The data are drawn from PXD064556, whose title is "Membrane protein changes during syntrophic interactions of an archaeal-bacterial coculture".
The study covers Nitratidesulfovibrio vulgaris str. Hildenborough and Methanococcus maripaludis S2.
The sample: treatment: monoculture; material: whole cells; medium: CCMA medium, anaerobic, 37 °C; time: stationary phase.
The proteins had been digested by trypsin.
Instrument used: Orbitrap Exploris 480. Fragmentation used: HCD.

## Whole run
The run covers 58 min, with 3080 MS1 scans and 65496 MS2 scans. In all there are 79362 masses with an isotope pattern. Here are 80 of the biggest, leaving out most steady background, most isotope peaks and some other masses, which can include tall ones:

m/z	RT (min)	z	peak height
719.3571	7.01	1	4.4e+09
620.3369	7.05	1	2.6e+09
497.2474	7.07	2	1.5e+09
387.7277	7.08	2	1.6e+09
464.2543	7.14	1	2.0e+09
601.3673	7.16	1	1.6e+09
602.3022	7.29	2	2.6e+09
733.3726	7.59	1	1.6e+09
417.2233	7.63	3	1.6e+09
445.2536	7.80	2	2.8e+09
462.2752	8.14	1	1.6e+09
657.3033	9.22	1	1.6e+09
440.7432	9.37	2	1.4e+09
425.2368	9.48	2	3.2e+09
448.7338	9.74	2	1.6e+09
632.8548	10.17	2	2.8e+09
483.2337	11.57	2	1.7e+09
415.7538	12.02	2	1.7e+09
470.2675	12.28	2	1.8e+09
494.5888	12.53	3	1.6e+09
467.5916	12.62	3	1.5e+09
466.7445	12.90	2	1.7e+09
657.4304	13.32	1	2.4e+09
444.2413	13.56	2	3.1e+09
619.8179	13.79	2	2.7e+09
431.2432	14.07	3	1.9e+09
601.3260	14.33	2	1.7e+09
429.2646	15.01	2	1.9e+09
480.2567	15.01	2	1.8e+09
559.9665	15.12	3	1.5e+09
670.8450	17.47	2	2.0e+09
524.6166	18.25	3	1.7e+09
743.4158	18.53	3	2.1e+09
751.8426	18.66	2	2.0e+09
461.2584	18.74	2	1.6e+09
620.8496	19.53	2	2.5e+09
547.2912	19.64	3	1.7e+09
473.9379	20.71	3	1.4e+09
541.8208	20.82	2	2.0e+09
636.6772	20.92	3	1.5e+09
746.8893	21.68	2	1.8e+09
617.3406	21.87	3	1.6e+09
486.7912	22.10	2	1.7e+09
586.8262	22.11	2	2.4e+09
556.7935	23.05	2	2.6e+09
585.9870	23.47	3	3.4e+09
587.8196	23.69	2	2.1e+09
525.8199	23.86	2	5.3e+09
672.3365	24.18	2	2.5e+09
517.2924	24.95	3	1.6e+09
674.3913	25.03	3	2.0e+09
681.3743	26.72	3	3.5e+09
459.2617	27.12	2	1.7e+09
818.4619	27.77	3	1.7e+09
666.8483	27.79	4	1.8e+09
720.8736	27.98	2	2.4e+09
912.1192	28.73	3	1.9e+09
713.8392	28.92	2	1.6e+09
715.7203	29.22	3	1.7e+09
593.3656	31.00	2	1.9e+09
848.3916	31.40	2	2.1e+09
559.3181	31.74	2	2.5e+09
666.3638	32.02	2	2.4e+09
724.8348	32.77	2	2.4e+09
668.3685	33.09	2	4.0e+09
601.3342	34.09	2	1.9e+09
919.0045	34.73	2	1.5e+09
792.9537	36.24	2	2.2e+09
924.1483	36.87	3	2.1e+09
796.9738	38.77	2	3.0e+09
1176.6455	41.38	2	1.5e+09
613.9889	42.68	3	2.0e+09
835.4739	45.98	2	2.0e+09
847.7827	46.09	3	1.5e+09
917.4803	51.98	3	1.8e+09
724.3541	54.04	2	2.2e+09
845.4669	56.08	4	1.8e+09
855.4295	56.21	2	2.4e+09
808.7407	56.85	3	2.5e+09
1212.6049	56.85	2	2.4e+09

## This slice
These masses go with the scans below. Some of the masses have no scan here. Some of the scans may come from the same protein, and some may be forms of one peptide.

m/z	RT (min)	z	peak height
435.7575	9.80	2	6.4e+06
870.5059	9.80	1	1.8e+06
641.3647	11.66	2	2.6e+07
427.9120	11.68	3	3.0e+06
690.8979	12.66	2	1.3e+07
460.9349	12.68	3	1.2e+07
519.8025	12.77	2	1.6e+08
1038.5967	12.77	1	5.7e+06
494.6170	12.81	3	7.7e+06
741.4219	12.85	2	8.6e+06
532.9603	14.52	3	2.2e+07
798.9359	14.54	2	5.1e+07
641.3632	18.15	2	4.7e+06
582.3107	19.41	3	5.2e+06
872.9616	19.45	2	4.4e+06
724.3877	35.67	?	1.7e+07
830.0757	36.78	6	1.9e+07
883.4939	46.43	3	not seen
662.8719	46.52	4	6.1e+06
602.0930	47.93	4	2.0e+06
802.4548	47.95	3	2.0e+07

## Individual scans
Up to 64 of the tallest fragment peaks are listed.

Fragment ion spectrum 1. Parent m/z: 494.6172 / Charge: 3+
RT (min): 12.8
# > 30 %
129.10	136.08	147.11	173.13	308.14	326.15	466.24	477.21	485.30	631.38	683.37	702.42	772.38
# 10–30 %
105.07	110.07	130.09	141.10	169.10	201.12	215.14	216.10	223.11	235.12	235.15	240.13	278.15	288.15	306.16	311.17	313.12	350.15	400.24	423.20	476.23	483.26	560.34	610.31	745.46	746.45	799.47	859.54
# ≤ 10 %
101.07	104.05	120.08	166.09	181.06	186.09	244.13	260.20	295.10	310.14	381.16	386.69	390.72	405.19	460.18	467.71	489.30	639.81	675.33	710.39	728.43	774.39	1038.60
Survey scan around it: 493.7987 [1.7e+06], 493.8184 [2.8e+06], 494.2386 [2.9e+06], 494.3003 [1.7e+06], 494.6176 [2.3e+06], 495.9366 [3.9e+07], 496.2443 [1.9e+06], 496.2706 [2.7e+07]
Labelled peaks: 147.11 is y(1) +K, 260.20 is y(2) +L, 489.30 is y(4) +TQ, 560.34 is y(5) +A, 631.38 is y(6) +A, 702.42 is y(7) +A, 799.47 is y(8) +P, 400.24 is y(8)²⁺, 1038.60 is y(11) +PAA, 201.12 is b(2) +TV, 683.37 is b(7), 390.72 is b(8)²⁺ +P, 129.10 is y(1)-H2O, 130.09 is y(1)-NH3, 173.13 is a(2), 240.13 is internal PAA, 244.13 is internal AAT, 311.17 is internal AAPA, 101.07 is immonium Q
Match: TVDKPAAPAAATQLK (near certain)

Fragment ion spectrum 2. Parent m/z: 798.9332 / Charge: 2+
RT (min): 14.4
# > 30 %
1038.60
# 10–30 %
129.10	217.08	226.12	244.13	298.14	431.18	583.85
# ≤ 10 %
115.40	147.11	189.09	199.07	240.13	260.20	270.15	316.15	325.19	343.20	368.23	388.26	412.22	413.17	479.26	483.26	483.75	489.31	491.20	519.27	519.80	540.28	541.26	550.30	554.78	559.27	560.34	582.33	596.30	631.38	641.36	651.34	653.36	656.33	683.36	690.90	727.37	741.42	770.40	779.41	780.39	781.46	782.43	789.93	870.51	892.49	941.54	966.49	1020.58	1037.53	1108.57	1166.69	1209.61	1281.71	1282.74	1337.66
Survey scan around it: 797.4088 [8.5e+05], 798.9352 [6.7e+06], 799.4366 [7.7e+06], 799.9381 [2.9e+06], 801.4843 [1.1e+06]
Against scan 1, this peptide measures about 115.02 Da heavier. Shared peaks include scan 1's y(1), y(2), y(4), y(5), y(6) and y(11). Shifted by that mass: scan 1's b(2) to 316.15 (b(3) here).
Labelled peaks: 147.11 is y(1) +K, 260.20 is y(2) +L, 388.26 is y(3) +Q, 489.31 is y(4) +T, 560.34 is y(5) +A, 631.38 is y(6) +A, 870.51 is y(9) +APA, 941.54 is y(10) +A, 1038.60 is y(11) +P, 519.80 is y(11)²⁺, 1166.69 is y(12) +K, 583.85 is y(12)²⁺, 1281.71 is y(13) +D, 641.36 is y(13)²⁺, 690.90 is y(14)²⁺ +V, 741.42 is y(15)²⁺ +T, 217.08 is b(2) +DT, 316.15 is b(3) +V, 431.18 is b(4) +D, 559.27 is b(5) +K, 656.33 is b(6) +P, 727.37 is b(7) +A, 966.49 is b(10) +APA, 483.75 is b(10)²⁺, 1037.53 is b(11) +A, 519.27 is b(11)²⁺, 1108.57 is b(12) +A, 554.78 is b(12)²⁺, 1209.61 is b(13) +T, 1337.66 is b(14) +Q, 129.10 is y(1)-H2O, 781.46 is y(8)-H2O, 1020.58 is y(11)-H2O, 199.07 is b(2)-H2O, 298.14 is b(3)-H2O, 413.17 is b(4)-H2O, 541.26 is b(5)-H2O, 780.39 is b(8)-H2O, 596.30 is b(13)-H2O²⁺, 189.09 is a(2), 789.93 is parent-H2O²⁺, 240.13 is internal PAA, 244.13 is internal DK, 343.20 is internal VDK, 368.23 is internal KPAA, 412.22 is internal DKPA, 479.26 is internal PAAPAA, 540.28 is internal PAAATQ
Match: DTVDKPAAPAAATQLK (near certain)

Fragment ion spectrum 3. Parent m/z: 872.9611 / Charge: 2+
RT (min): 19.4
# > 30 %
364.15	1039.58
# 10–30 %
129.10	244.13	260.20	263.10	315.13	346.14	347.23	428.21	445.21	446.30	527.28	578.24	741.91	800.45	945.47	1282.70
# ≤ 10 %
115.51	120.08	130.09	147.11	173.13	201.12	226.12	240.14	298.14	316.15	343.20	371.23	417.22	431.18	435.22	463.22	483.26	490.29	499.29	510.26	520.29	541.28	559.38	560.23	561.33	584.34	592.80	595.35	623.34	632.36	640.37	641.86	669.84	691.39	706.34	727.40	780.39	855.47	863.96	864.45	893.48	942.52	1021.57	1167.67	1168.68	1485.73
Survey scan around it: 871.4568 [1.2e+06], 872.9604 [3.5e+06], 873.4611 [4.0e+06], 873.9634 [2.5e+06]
Relative to scan 2, this peptide measures about 148.06 Da heavier. Recurring here: that scan's y(1) and y(2). Moved by the same mass: scan 2's b(14) to 1485.73 (b(15) here).
Labelled peaks: 147.11 is y(1) +K, 260.20 is y(2) +L, 490.29 is y(4) +TQ[+0.9840], 561.33 is y(5) +A, 632.36 is y(6) +A, 800.45 is y(8) +PA, 942.52 is y(10) +AA, 1039.58 is y(11) +P, 520.29 is y(11)²⁺, 1167.67 is y(12) +K, 584.34 is y(12)²⁺, 1282.70 is y(13) +D, 641.86 is y(13)²⁺, 691.39 is y(14)²⁺ +V, 741.91 is y(15)²⁺ +T, 263.10 is b(2) +FD, 364.15 is b(3) +T, 463.22 is b(4) +V, 578.24 is b(5) +D, 706.34 is b(6) +K, 945.47 is b(9) +PAA, 592.80 is b(12)²⁺ +PAA, 1485.73 is b(15) +ATQ[+0.9840], 129.10 is y(1)-H2O, 130.09 is y(1)-NH3, 371.23 is y(3)-H2O, 1021.57 is y(11)-H2O, 346.14 is b(3)-H2O, 445.21 is b(4)-H2O, 560.23 is b(5)-H2O, 669.84 is b(14)-H2O²⁺, 435.22 is a(4), 863.96 is parent-H2O²⁺, 864.45 is parent-NH3²⁺, 173.13 is internal TV-CO, 201.12 is internal TV, 240.14 is internal PAA, 244.13 is internal DK, 298.14 is internal DTV-H2O, 316.15 is internal DTV, 343.20 is internal VDK, 431.18 is internal DTVD, 120.08 is immonium F
Match: FDTVDKPAAPAAATQ[+0.9840]LK (near certain)

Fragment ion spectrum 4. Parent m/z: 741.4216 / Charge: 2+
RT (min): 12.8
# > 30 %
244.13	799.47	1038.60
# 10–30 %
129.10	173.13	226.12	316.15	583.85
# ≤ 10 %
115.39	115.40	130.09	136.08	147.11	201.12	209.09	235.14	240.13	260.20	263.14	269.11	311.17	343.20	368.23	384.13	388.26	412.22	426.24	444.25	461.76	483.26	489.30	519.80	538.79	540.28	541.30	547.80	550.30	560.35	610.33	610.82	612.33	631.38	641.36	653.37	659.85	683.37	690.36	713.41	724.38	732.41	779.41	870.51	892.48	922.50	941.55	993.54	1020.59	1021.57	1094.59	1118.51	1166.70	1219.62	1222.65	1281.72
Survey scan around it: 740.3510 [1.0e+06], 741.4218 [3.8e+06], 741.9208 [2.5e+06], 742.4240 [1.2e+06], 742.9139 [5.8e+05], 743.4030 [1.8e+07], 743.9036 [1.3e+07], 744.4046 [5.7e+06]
Same neutral mass as scan 1, in a different charge state and at about the same time. Shared peaks include scan 1's b(7), y(1), y(2), y(4), y(5), y(6), y(8) and y(11).
Labelled peaks: 147.11 is y(1) +K, 260.20 is y(2) +L, 388.26 is y(3) +Q, 489.30 is y(4) +T, 560.35 is y(5) +A, 631.38 is y(6) +A, 799.47 is y(8) +PA, 870.51 is y(9) +A, 941.55 is y(10) +A, 1038.60 is y(11) +P, 519.80 is y(11)²⁺, 1166.70 is y(12) +K, 583.85 is y(12)²⁺, 1281.72 is y(13) +D, 641.36 is y(13)²⁺, 201.12 is b(2) +TV, 316.15 is b(3) +D, 444.25 is b(4) +K, 541.30 is b(5) +P, 612.33 is b(6) +A, 683.37 is b(7) +A, 426.24 is b(9)²⁺ +PA, 922.50 is b(10) +A, 461.76 is b(10)²⁺, 993.54 is b(11) +A, 1094.59 is b(12) +T, 547.80 is b(12)²⁺, 1222.65 is b(13) +Q, 129.10 is y(1)-H2O, 130.09 is y(1)-NH3, 343.20 is y(7)-NH3²⁺, 1020.59 is y(11)-H2O, 1021.57 is y(11)-NH3, 538.79 is b(12)-H2O²⁺, 173.13 is a(2), 732.41 is parent-H2O²⁺, 240.13 is internal PAA, 244.13 is internal DK, 311.17 is internal AAPA, 368.23 is internal KPAA, 412.22 is internal DKPA, 540.28 is internal PAAATQ
Match: TVDKPAAPAAATQLK (near certain)

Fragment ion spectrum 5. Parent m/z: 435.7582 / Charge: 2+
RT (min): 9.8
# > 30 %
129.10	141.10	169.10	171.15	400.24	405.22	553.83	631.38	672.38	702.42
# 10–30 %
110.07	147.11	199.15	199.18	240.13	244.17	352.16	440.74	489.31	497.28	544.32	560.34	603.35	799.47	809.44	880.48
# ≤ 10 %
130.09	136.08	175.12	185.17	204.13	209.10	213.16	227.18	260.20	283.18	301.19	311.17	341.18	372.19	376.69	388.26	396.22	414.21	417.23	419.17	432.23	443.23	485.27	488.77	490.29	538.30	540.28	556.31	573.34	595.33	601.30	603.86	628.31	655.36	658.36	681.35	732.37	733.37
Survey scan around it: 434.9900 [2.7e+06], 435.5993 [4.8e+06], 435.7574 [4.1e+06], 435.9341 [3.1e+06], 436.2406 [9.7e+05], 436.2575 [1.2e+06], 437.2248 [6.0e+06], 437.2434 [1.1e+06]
Relative to scan 4, this peptide measures about 611.33 Da lighter. Recurring here: scan 4's y(1), y(2), y(3), y(4), y(5), y(6) and y(8). Shifted by that mass: that scan's b(10) to 311.17 (b(4) here).
Labelled peaks: 147.11 is y(1) +K, 260.20 is y(2) +L, 388.26 is y(3) +Q, 489.31 is y(4) +T, 560.34 is y(5) +A, 631.38 is y(6) +A, 702.42 is y(7) +A, 799.47 is y(8) +P, 400.24 is y(8)²⁺, 169.10 is b(2) +AP, 240.13 is b(3) +A, 311.17 is b(4) +A, 129.10 is y(1)-H2O, 130.09 is y(1)-NH3, 141.10 is a(2), 283.18 is a(4), 372.19 is internal AATQ, 540.28 is internal PAAATQ
Match: APAAATQLK (near certain)

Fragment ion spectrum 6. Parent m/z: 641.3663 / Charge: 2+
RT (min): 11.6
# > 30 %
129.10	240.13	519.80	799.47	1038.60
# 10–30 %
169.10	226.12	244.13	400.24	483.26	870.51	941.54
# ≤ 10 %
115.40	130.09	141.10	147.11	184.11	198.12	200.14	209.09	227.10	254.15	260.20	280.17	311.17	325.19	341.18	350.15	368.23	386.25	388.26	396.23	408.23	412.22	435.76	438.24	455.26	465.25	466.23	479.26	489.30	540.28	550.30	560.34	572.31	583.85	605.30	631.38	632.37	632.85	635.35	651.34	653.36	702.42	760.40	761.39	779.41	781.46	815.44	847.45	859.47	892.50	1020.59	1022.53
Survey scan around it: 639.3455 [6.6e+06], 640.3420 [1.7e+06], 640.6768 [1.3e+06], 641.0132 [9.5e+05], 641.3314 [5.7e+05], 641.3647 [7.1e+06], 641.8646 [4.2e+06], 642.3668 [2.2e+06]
Relative to scan 4, this peptide measures about 200.11 Da lighter. Shared peaks include that scan's y(5), y(6), y(8), y(9), y(10), y(11), y(11)²⁺ and y(12)²⁺. Moved by the same mass: that scan's b(4) to 244.13 (b(2) here), b(5) to 341.18 (b(3) here), b(6) to 412.22 (b(4) here), b(7) to 483.26 (b(5) here), b(13) to 1022.53 (b(11) here).
Labelled peaks: 147.11 is y(1) +K, 260.20 is y(2) +L, 388.26 is y(3) +Q, 489.30 is y(4) +T, 560.34 is y(5) +A, 631.38 is y(6) +A, 702.42 is y(7) +A, 799.47 is y(8) +P, 400.24 is y(8)²⁺, 870.51 is y(9) +A, 435.76 is y(9)²⁺, 941.54 is y(10) +A, 1038.60 is y(11) +P, 519.80 is y(11)²⁺, 583.85 is y(12)²⁺ +K, 244.13 is b(2) +DK, 341.18 is b(3) +P, 412.22 is b(4) +A, 483.26 is b(5) +A, 651.34 is b(7) +PA, 1022.53 is b(11), 129.10 is y(1)-H2O, 130.09 is y(1)-NH3, 781.46 is y(8)-H2O, 1020.59 is y(11)-H2O, 226.12 is b(2)-H2O, 227.10 is b(2)-NH3, 465.25 is b(5)-H2O, 466.23 is b(5)-NH3, 455.26 is a(5), 632.85 is parent-NH3²⁺, 141.10 is internal PA-CO, 169.10 is internal PA, 240.13 is internal PAA, 311.17 is internal AAPA, 368.23 is internal KPAA, 408.23 is internal PAAPA, 479.26 is internal PAAPAA, 540.28 is internal PAAATQ
Match: DKPAAPAAATQLK (near certain)

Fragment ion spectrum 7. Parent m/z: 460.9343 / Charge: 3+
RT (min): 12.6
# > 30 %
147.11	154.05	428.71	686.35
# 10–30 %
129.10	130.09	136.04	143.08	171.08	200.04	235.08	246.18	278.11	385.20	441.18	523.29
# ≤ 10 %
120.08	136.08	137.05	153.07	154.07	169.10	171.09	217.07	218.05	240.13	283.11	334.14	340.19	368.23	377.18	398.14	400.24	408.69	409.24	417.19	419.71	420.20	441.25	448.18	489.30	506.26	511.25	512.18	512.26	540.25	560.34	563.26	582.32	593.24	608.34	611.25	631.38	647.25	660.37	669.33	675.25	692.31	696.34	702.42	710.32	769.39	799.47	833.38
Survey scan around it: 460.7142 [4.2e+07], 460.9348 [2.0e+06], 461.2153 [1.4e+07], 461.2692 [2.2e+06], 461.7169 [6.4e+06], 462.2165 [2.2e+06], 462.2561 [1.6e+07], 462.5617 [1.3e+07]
Relative to scan 6, the neutral mass is about 99.06 Da heavier. Shared peaks include scan 6's y(1), y(4), y(5), y(6), y(7), y(8) and y(8)²⁺. Moved by the same mass: scan 6's b(5) to 582.32 (b(6) here).
Labelled peaks: 147.11 is y(1) +K, 489.30 is y(4) +TQL, 560.34 is y(5) +A, 631.38 is y(6) +A, 702.42 is y(7) +A, 799.47 is y(8) +P, 400.24 is y(8)²⁺, 582.32 is b(6), 340.19 is b(7)²⁺ +P, 129.10 is y(1)-H2O, 130.09 is y(1)-NH3
Match: VDKPAAPAAATQLK (very likely)

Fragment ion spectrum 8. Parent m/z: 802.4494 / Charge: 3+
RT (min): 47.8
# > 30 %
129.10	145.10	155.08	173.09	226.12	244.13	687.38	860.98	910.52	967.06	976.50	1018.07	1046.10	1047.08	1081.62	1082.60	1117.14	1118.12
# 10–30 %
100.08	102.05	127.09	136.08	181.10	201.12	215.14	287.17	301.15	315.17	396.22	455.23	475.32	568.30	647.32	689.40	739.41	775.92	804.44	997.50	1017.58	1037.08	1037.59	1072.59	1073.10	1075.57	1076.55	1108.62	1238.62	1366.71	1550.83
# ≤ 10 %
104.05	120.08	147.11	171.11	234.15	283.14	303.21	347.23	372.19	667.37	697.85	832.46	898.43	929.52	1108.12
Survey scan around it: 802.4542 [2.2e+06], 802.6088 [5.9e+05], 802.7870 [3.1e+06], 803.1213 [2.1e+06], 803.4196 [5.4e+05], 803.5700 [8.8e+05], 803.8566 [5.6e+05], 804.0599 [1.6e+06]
Labelled peaks: 147.11 is y(1) +K, 234.15 is y(2) +S, 347.23 is y(3) +I, 475.32 is y(4) +K, 804.44 is y(7) +DVD, 976.50 is y(9) +GD, 1075.57 is y(10) +V, 1238.62 is y(11) +Y, 1366.71 is y(12) +K, 1550.83 is y(14) +AL, 775.92 is y(14)²⁺, 832.46 is y(15)²⁺ +I, 860.98 is y(16)²⁺ +G, 910.52 is y(17)²⁺ +V, 967.06 is y(18)²⁺ +I, 1017.58 is y(19)²⁺ +T, 1046.10 is y(20)²⁺ +G, 1081.62 is y(21)²⁺ +A, 1117.14 is y(22)²⁺ +A, 173.09 is b(2) +AT, 244.13 is b(3) +A, 315.17 is b(4) +A, 372.19 is b(5) +G, 129.10 is y(1)-H2O, 287.17 is y(5)-NH3²⁺, 1037.08 is y(20)-H2O²⁺, 1037.59 is y(20)-NH3²⁺, 1072.59 is y(21)-H2O²⁺, 1073.10 is y(21)-NH3²⁺, 1108.12 is y(22)-H2O²⁺, 1108.62 is y(22)-NH3²⁺, 155.08 is b(2)-H2O, 226.12 is b(3)-H2O, 455.23 is b(6)-H2O, 568.30 is b(7)-H2O, 667.37 is b(8)-H2O, 145.10 is a(2), 171.11 is internal GI, 201.12 is internal IS, 215.14 is internal TI, 301.15 is internal TAAG, 136.08 is immonium Y, 1018.07 is y(19)²⁺ iso1
Match: ATAAGTIVGIALKYVGDDVDKISK (near certain)

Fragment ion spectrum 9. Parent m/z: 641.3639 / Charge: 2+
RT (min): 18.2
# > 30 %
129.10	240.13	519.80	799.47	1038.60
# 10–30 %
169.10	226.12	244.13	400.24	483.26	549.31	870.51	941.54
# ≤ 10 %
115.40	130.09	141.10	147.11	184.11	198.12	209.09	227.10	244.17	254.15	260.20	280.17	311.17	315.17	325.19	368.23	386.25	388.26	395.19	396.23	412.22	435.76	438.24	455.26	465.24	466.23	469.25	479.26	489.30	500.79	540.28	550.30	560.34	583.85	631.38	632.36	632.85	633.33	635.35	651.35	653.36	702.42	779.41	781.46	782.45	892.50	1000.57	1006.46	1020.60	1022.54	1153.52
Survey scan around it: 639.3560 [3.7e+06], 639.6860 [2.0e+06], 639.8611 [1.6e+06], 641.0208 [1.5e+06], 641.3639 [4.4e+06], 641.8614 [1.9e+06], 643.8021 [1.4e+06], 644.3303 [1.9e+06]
Same precursor as scan 6, but 7 min later. Shared peaks include scan 6's y(8), y(8)²⁺, y(9), y(9)²⁺, y(10), y(11), y(11)²⁺ and y(12)²⁺.
Labelled peaks: 147.11 is y(1) +K, 260.20 is y(2) +L, 388.26 is y(3) +Q, 489.30 is y(4) +T, 560.34 is y(5) +A, 631.38 is y(6) +A, 702.42 is y(7) +A, 799.47 is y(8) +P, 400.24 is y(8)²⁺, 870.51 is y(9) +A, 435.76 is y(9)²⁺, 941.54 is y(10) +A, 1038.60 is y(11) +P, 519.80 is y(11)²⁺, 583.85 is y(12)²⁺ +K, 244.13 is b(2) +DK, 412.22 is b(4) +PA, 483.26 is b(5) +A, 651.35 is b(7) +PA, 1022.54 is b(11), 129.10 is y(1)-H2O, 130.09 is y(1)-NH3, 781.46 is y(8)-H2O, 226.12 is b(2)-H2O, 395.19 is b(4)-NH3, 465.24 is b(5)-H2O, 466.23 is b(5)-NH3, 455.26 is a(5), 632.36 is parent-H2O²⁺, 632.85 is parent-NH3²⁺, 141.10 is internal PA-CO, 169.10 is internal PA, 240.13 is internal PAA, 311.17 is internal AAPA, 315.17 is internal AAAT, 368.23 is internal KPAA, 479.26 is internal PAAPAA, 540.28 is internal PAAATQ
Match: DKPAAPAAATQLK (near certain)

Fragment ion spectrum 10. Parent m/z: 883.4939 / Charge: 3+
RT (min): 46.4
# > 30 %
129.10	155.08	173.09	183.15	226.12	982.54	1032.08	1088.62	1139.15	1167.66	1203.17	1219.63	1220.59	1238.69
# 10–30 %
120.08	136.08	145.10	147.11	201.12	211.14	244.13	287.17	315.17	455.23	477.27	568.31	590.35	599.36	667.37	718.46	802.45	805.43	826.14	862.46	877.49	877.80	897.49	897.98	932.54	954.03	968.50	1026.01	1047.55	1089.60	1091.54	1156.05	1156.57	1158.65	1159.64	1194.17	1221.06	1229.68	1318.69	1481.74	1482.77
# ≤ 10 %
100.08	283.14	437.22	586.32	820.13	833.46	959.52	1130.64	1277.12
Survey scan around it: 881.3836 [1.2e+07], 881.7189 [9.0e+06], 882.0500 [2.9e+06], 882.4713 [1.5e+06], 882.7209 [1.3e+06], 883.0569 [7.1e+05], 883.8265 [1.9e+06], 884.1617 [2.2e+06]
Relative to scan 8, this peptide measures about 243.13 Da heavier. Recurring here: that scan's b(2), b(3), b(4) and y(1). Shifted by that mass: that scan's y(2) to 477.27 (y(4) here), y(3) to 590.35 (y(5) here), y(4) to 718.46 (y(6) here), y(9) to 1219.63 (y(11) here), y(10) to 1318.69 (y(12) here).
Labelled peaks: 147.11 is y(1) +K, 477.27 is y(4) +SKD, 590.35 is y(5) +I, 718.46 is y(6) +K, 932.54 is y(8) +VD, 1219.63 is y(11) +GDD, 1318.69 is y(12) +V, 1481.74 is y(13) +Y, 805.43 is y(14)²⁺ +K, 897.49 is y(16)²⁺ +AL, 954.03 is y(17)²⁺ +I, 982.54 is y(18)²⁺ +G, 1032.08 is y(19)²⁺ +V, 1088.62 is y(20)²⁺ +I, 1139.15 is y(21)²⁺ +T, 1167.66 is y(22)²⁺ +G, 1203.17 is y(23)²⁺ +A, 802.45 is y(23)³⁺, 1238.69 is y(24)²⁺ +A, 173.09 is b(2) +AT, 244.13 is b(3) +A, 315.17 is b(4) +A, 586.32 is b(7) +GTI, 1194.17 is b(24)²⁺, 129.10 is y(1)-H2O, 1130.64 is y(21)-NH3²⁺, 1158.65 is y(22)-H2O²⁺, 1229.68 is y(24)-H2O²⁺, 155.08 is b(2)-H2O, 226.12 is b(3)-H2O, 455.23 is b(6)-H2O, 568.31 is b(7)-H2O, 667.37 is b(8)-H2O, 145.10 is a(2), 287.17 is a(4), 877.49 is parent-H2O³⁺, 201.12 is internal IS, 136.08 is immonium Y
Match: ATAAGTIVGIALKYVGDDVDKISKDK (near certain)

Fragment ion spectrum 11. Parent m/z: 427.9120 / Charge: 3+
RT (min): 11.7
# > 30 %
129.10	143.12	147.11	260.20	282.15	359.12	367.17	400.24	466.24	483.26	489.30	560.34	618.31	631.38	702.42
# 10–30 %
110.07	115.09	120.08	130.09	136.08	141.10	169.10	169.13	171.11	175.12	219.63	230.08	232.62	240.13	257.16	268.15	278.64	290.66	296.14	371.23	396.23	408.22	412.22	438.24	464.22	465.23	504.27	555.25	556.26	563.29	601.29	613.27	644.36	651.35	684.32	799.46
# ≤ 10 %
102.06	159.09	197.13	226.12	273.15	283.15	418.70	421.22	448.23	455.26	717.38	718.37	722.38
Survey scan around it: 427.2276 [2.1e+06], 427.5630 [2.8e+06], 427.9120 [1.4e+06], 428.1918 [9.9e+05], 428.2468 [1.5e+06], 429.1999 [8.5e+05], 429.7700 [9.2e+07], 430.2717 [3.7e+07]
The same neutral mass as scan 9, in a different charge state, but 7 min earlier. Recurring here: that scan's b(7), y(1), y(2), y(4), y(5), y(6), y(7) and y(8)²⁺.
Labelled peaks: 147.11 is y(1) +K, 260.20 is y(2) +L, 489.30 is y(4) +TQ, 560.34 is y(5) +A, 631.38 is y(6) +A, 702.42 is y(7) +A, 400.24 is y(8)²⁺ +P, 412.22 is b(4), 483.26 is b(5) +A, 290.66 is b(6)²⁺ +P, 651.35 is b(7) +A, 722.38 is b(8) +A, 129.10 is y(1)-H2O, 130.09 is y(1)-NH3, 371.23 is y(3)-NH3, 226.12 is b(2)-H2O, 455.26 is a(5), 141.10 is internal PA-CO, 169.10 is internal PA, 240.13 is internal PAA, 408.22 is internal PAAPA
Match: DKPAAPAAATQLK (near certain)

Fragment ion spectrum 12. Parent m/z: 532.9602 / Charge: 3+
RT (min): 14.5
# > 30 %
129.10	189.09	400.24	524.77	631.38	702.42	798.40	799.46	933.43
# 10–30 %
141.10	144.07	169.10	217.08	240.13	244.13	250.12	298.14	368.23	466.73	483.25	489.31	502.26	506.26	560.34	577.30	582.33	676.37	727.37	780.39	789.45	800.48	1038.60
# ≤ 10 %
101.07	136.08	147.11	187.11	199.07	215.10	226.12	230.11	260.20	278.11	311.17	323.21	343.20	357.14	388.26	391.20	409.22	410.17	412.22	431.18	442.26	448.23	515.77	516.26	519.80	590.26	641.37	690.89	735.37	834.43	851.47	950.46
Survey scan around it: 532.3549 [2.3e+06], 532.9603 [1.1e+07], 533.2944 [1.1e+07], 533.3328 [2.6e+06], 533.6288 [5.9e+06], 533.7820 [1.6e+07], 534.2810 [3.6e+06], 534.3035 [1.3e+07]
The same neutral mass as scan 2, at another charge and at about the same time. Recurring here: scan 2's y(3), y(4), y(5), y(6), y(11), y(11)²⁺, y(13)²⁺ and y(14)²⁺.
Labelled peaks: 147.11 is y(1) +K, 260.20 is y(2) +L, 388.26 is y(3) +Q, 489.31 is y(4) +T, 560.34 is y(5) +A, 631.38 is y(6) +A, 702.42 is y(7) +A, 799.46 is y(8) +P, 400.24 is y(8)²⁺, 1038.60 is y(11) +PAA, 519.80 is y(11)²⁺, 641.37 is y(13)²⁺ +DK, 690.89 is y(14)²⁺ +V, 217.08 is b(2) +DT, 431.18 is b(4) +VD, 727.37 is b(7) +KPA, 798.40 is b(8) +A, 448.23 is b(9)²⁺ +P, 129.10 is y(1)-H2O, 343.20 is y(7)-NH3²⁺, 199.07 is b(2)-H2O, 298.14 is b(3)-H2O, 780.39 is b(8)-H2O, 189.09 is a(2), 141.10 is internal PA-CO, 169.10 is internal PA, 187.11 is internal VD-CO, 215.10 is internal VD, 230.11 is internal TQ, 240.13 is internal PAA, 244.13 is internal DK, 311.17 is internal AAPA, 368.23 is internal KPAA, 412.22 is internal DKPA, 101.07 is immonium Q
Match: DTVDKPAAPAAATQLK (near certain)

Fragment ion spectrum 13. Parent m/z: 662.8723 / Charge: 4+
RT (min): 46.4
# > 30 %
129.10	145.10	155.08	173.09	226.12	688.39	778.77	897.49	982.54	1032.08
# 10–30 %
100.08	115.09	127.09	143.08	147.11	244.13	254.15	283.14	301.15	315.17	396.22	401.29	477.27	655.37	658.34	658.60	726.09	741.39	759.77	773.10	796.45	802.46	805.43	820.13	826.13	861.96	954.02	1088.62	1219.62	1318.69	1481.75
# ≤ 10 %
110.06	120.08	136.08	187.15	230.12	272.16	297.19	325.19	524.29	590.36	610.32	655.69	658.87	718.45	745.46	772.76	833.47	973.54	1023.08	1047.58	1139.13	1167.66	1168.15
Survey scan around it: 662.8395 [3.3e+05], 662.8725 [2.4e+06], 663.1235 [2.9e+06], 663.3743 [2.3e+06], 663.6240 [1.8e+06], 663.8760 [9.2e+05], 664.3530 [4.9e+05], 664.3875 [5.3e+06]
Same neutral mass as scan 10, in a different charge state and at about the same time. The peaks in common include that scan's y(16)²⁺, y(17)²⁺, y(18)²⁺, y(19)²⁺, y(20)²⁺, y(21)²⁺, y(22)²⁺ and y(23)³⁺.
Labelled peaks: 147.11 is y(1) +K, 477.27 is y(4) +SKD, 590.36 is y(5) +I, 718.45 is y(6) +K, 833.47 is y(7) +D, 1047.58 is y(9) +DV, 524.29 is y(9)²⁺, 1219.62 is y(11) +GD, 610.32 is y(11)²⁺, 1318.69 is y(12) +V, 1481.75 is y(13) +Y, 741.39 is y(13)²⁺, 805.43 is y(14)²⁺ +K, 861.96 is y(15)²⁺ +L, 897.49 is y(16)²⁺ +A, 954.02 is y(17)²⁺ +I, 982.54 is y(18)²⁺ +G, 655.37 is y(18)³⁺, 1032.08 is y(19)²⁺ +V, 688.39 is y(19)³⁺, 1088.62 is y(20)²⁺ +I, 726.09 is y(20)³⁺, 1139.13 is y(21)²⁺ +T, 759.77 is y(21)³⁺, 1167.66 is y(22)²⁺ +G, 778.77 is y(22)³⁺, 802.46 is y(23)³⁺ +A, 826.13 is y(24)³⁺ +A, 173.09 is b(2) +AT, 244.13 is b(3) +A, 315.17 is b(4) +A, 796.45 is b(24)³⁺, 129.10 is y(1)-H2O, 973.54 is y(18)-H2O²⁺, 1023.08 is y(19)-H2O²⁺, 155.08 is b(2)-H2O, 226.12 is b(3)-H2O, 145.10 is a(2), 115.09 is internal AA-CO, 143.08 is internal AA, 230.12 is internal AGT, 254.15 is internal GTI-H2O, 272.16 is internal GTI, 301.15 is internal TAAG, 136.08 is immonium Y
Match: ATAAGTIVGIALKYVGDDVDKISKDK (near certain)

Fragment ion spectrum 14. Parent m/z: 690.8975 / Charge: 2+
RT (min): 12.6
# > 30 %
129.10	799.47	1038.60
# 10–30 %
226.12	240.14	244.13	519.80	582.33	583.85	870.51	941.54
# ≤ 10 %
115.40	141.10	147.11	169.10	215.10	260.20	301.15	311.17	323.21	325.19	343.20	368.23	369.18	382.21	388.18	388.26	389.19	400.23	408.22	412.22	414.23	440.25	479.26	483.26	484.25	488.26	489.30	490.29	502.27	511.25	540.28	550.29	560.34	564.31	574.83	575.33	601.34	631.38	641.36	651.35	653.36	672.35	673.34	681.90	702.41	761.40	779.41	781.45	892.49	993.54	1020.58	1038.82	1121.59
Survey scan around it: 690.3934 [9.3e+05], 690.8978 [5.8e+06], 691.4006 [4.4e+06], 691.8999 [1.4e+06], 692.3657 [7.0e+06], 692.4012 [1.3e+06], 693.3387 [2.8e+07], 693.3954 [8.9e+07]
Same neutral mass as scan 7, in a different charge state and at about the same time. The peaks in common include that scan's b(6), y(1), y(4), y(5), y(6), y(7) and y(8).
Labelled peaks: 147.11 is y(1) +K, 260.20 is y(2) +L, 388.26 is y(3) +Q, 489.30 is y(4) +T, 560.34 is y(5) +A, 631.38 is y(6) +A, 702.41 is y(7) +A, 799.47 is y(8) +P, 870.51 is y(9) +A, 941.54 is y(10) +A, 1038.60 is y(11) +P, 519.80 is y(11)²⁺, 583.85 is y(12)²⁺ +K, 641.36 is y(13)²⁺ +D, 215.10 is b(2) +VD, 343.20 is b(3) +K, 440.25 is b(4) +P, 582.33 is b(6) +AA, 892.49 is b(10), 993.54 is b(11) +T, 1121.59 is b(12) +Q, 129.10 is y(1)-H2O, 781.45 is y(8)-H2O, 1020.58 is y(11)-H2O, 575.33 is y(12)-NH3²⁺, 325.19 is b(3)-H2O, 564.31 is b(6)-H2O, 681.90 is parent-H2O²⁺, 141.10 is internal PA-CO, 169.10 is internal PA, 240.14 is internal PAA, 244.13 is internal DK, 301.15 is internal ATQ, 311.17 is internal AAPA, 368.23 is internal KPAA, 408.22 is internal PAAPA, 412.22 is internal DKPA, 414.23 is internal ATQL, 479.26 is internal PAAPAA, 540.28 is internal PAAATQ
Match: VDKPAAPAAATQLK (near certain)

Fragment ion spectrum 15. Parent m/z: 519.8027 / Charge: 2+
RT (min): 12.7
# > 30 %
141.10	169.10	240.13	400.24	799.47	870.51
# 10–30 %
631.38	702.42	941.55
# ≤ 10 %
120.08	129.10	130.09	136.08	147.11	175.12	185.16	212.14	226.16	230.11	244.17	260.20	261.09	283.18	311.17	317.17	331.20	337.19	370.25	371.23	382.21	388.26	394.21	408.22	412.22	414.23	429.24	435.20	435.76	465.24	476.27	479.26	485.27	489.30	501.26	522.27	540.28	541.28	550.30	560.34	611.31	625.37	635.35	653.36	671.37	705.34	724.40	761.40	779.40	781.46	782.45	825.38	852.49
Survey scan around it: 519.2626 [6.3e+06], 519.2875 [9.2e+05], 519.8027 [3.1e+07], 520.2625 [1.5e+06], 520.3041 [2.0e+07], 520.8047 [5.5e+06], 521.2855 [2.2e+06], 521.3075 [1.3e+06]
Against scan 5, the neutral mass is about 168.09 Da heavier. Recurring here: that scan's y(2), y(3), y(4), y(5), y(6), y(7), y(8) and y(8)²⁺. Moved by the same mass: that scan's b(2) to 337.19 (b(4) here), b(3) to 408.22 (b(5) here), b(4) to 479.26 (b(6) here).
Labelled peaks: 147.11 is y(1) +K, 260.20 is y(2) +L, 388.26 is y(3) +Q, 489.30 is y(4) +T, 560.34 is y(5) +A, 631.38 is y(6) +A, 702.42 is y(7) +A, 799.47 is y(8) +P, 400.24 is y(8)²⁺, 870.51 is y(9) +A, 435.76 is y(9)²⁺, 941.55 is y(10) +A, 169.10 is b(2) +PA, 240.13 is b(3) +A, 337.19 is b(4) +P, 408.22 is b(5) +A, 479.26 is b(6) +A, 550.30 is b(7) +A, 779.40 is b(9) +TQ, 129.10 is y(1)-H2O, 130.09 is y(1)-NH3, 370.25 is y(3)-H2O, 371.23 is y(3)-NH3, 781.46 is y(8)-H2O, 782.45 is y(8)-NH3, 852.49 is y(9)-H2O, 761.40 is b(9)-H2O, 141.10 is a(2), 212.14 is a(3), 230.11 is internal TQ, 311.17 is internal AAPA, 412.22 is internal PAAAT, 414.23 is internal ATQL, 540.28 is internal PAAATQ
Match: PAAPAAATQLK (near certain)

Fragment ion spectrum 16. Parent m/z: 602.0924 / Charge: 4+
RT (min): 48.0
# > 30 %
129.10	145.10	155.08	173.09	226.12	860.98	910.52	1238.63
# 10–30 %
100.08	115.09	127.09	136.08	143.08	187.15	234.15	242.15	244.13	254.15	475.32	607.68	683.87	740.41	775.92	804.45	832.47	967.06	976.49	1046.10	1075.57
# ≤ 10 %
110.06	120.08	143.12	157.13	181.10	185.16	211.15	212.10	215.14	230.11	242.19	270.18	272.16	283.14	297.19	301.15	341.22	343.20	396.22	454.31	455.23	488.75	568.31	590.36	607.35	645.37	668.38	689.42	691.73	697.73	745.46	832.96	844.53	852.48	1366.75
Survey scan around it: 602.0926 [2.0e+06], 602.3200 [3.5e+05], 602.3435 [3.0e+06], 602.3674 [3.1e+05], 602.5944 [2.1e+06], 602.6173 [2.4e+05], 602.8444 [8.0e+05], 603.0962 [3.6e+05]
The same neutral mass as scan 8, in a different charge state and at about the same time. The peaks in common include scan 8's y(10), y(11), y(14)²⁺, y(15)²⁺, y(16)²⁺, y(17)²⁺, y(18)²⁺ and y(20)²⁺.
Labelled peaks: 234.15 is y(2) +SK, 475.32 is y(4) +KI, 590.36 is y(5) +D, 689.42 is y(6) +V, 804.45 is y(7) +D, 976.49 is y(9) +GD, 488.75 is y(9)²⁺, 1075.57 is y(10) +V, 1238.63 is y(11) +Y, 683.87 is y(12)²⁺ +K, 740.41 is y(13)²⁺ +L, 775.92 is y(14)²⁺ +A, 832.47 is y(15)²⁺ +I, 860.98 is y(16)²⁺ +G, 910.52 is y(17)²⁺ +V, 607.35 is y(17)³⁺, 967.06 is y(18)²⁺ +I, 1046.10 is y(20)²⁺ +GT, 697.73 is y(20)³⁺, 173.09 is b(2) +AT, 244.13 is b(3) +A, 129.10 is y(1)-H2O, 155.08 is b(2)-H2O, 226.12 is b(3)-H2O, 455.23 is b(6)-H2O, 568.31 is b(7)-H2O, 145.10 is a(2), 115.09 is internal AA-CO, 143.08 is internal AA, 187.15 is internal TI-CO, 212.10 is internal AGT-H2O, 215.14 is internal TI, 230.11 is internal AGT, 242.15 is internal GIA, 242.19 is internal LK, 254.15 is internal GTI-H2O, 270.18 is internal IVG, 272.16 is internal GTI, 301.15 is internal TAAG, 343.20 is internal VDK, 136.08 is immonium Y, 607.68 is y(17)³⁺ iso1
Match: ATAAGTIVGIALKYVGDDVDKISK (near certain)

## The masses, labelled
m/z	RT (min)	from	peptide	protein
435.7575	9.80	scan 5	APAAATQLK	slp
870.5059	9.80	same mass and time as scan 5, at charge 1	APAAATQLK	slp
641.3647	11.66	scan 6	DKPAAPAAATQLK	slp
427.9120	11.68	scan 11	DKPAAPAAATQLK	slp
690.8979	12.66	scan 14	VDKPAAPAAATQLK	slp
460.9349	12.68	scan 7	VDKPAAPAAATQLK	slp
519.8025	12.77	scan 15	PAAPAAATQLK	slp
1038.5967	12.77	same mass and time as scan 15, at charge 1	PAAPAAATQLK	slp
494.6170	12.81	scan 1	TVDKPAAPAAATQLK	slp
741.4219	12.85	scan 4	TVDKPAAPAAATQLK	slp
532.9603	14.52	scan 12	DTVDKPAAPAAATQLK	slp
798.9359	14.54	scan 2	DTVDKPAAPAAATQLK	slp
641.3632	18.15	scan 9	DKPAAPAAATQLK	slp
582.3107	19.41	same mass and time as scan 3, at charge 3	FDTVDKPAAPAAATQ[+0.9840]LK	slp
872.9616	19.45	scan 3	FDTVDKPAAPAAATQ[+0.9840]LK	slp
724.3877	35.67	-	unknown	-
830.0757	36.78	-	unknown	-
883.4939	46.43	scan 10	ATAAGTIVGIALKYVGDDVDKISKDK	slp
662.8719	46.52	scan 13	ATAAGTIVGIALKYVGDDVDKISKDK	slp
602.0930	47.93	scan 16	ATAAGTIVGIALKYVGDDVDKISK	slp
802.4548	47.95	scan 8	ATAAGTIVGIALKYVGDDVDKISK	slp

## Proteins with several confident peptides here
- Scans 1, 2, 3, 4, 5, 6, 7, 8, 9, 10, 11, 12, 13, 14, 15 and 16: 9 peptides of S-layer protein (slp, Q6M088). These scans cover residues 325-341 and 404-429 of its 575 residues.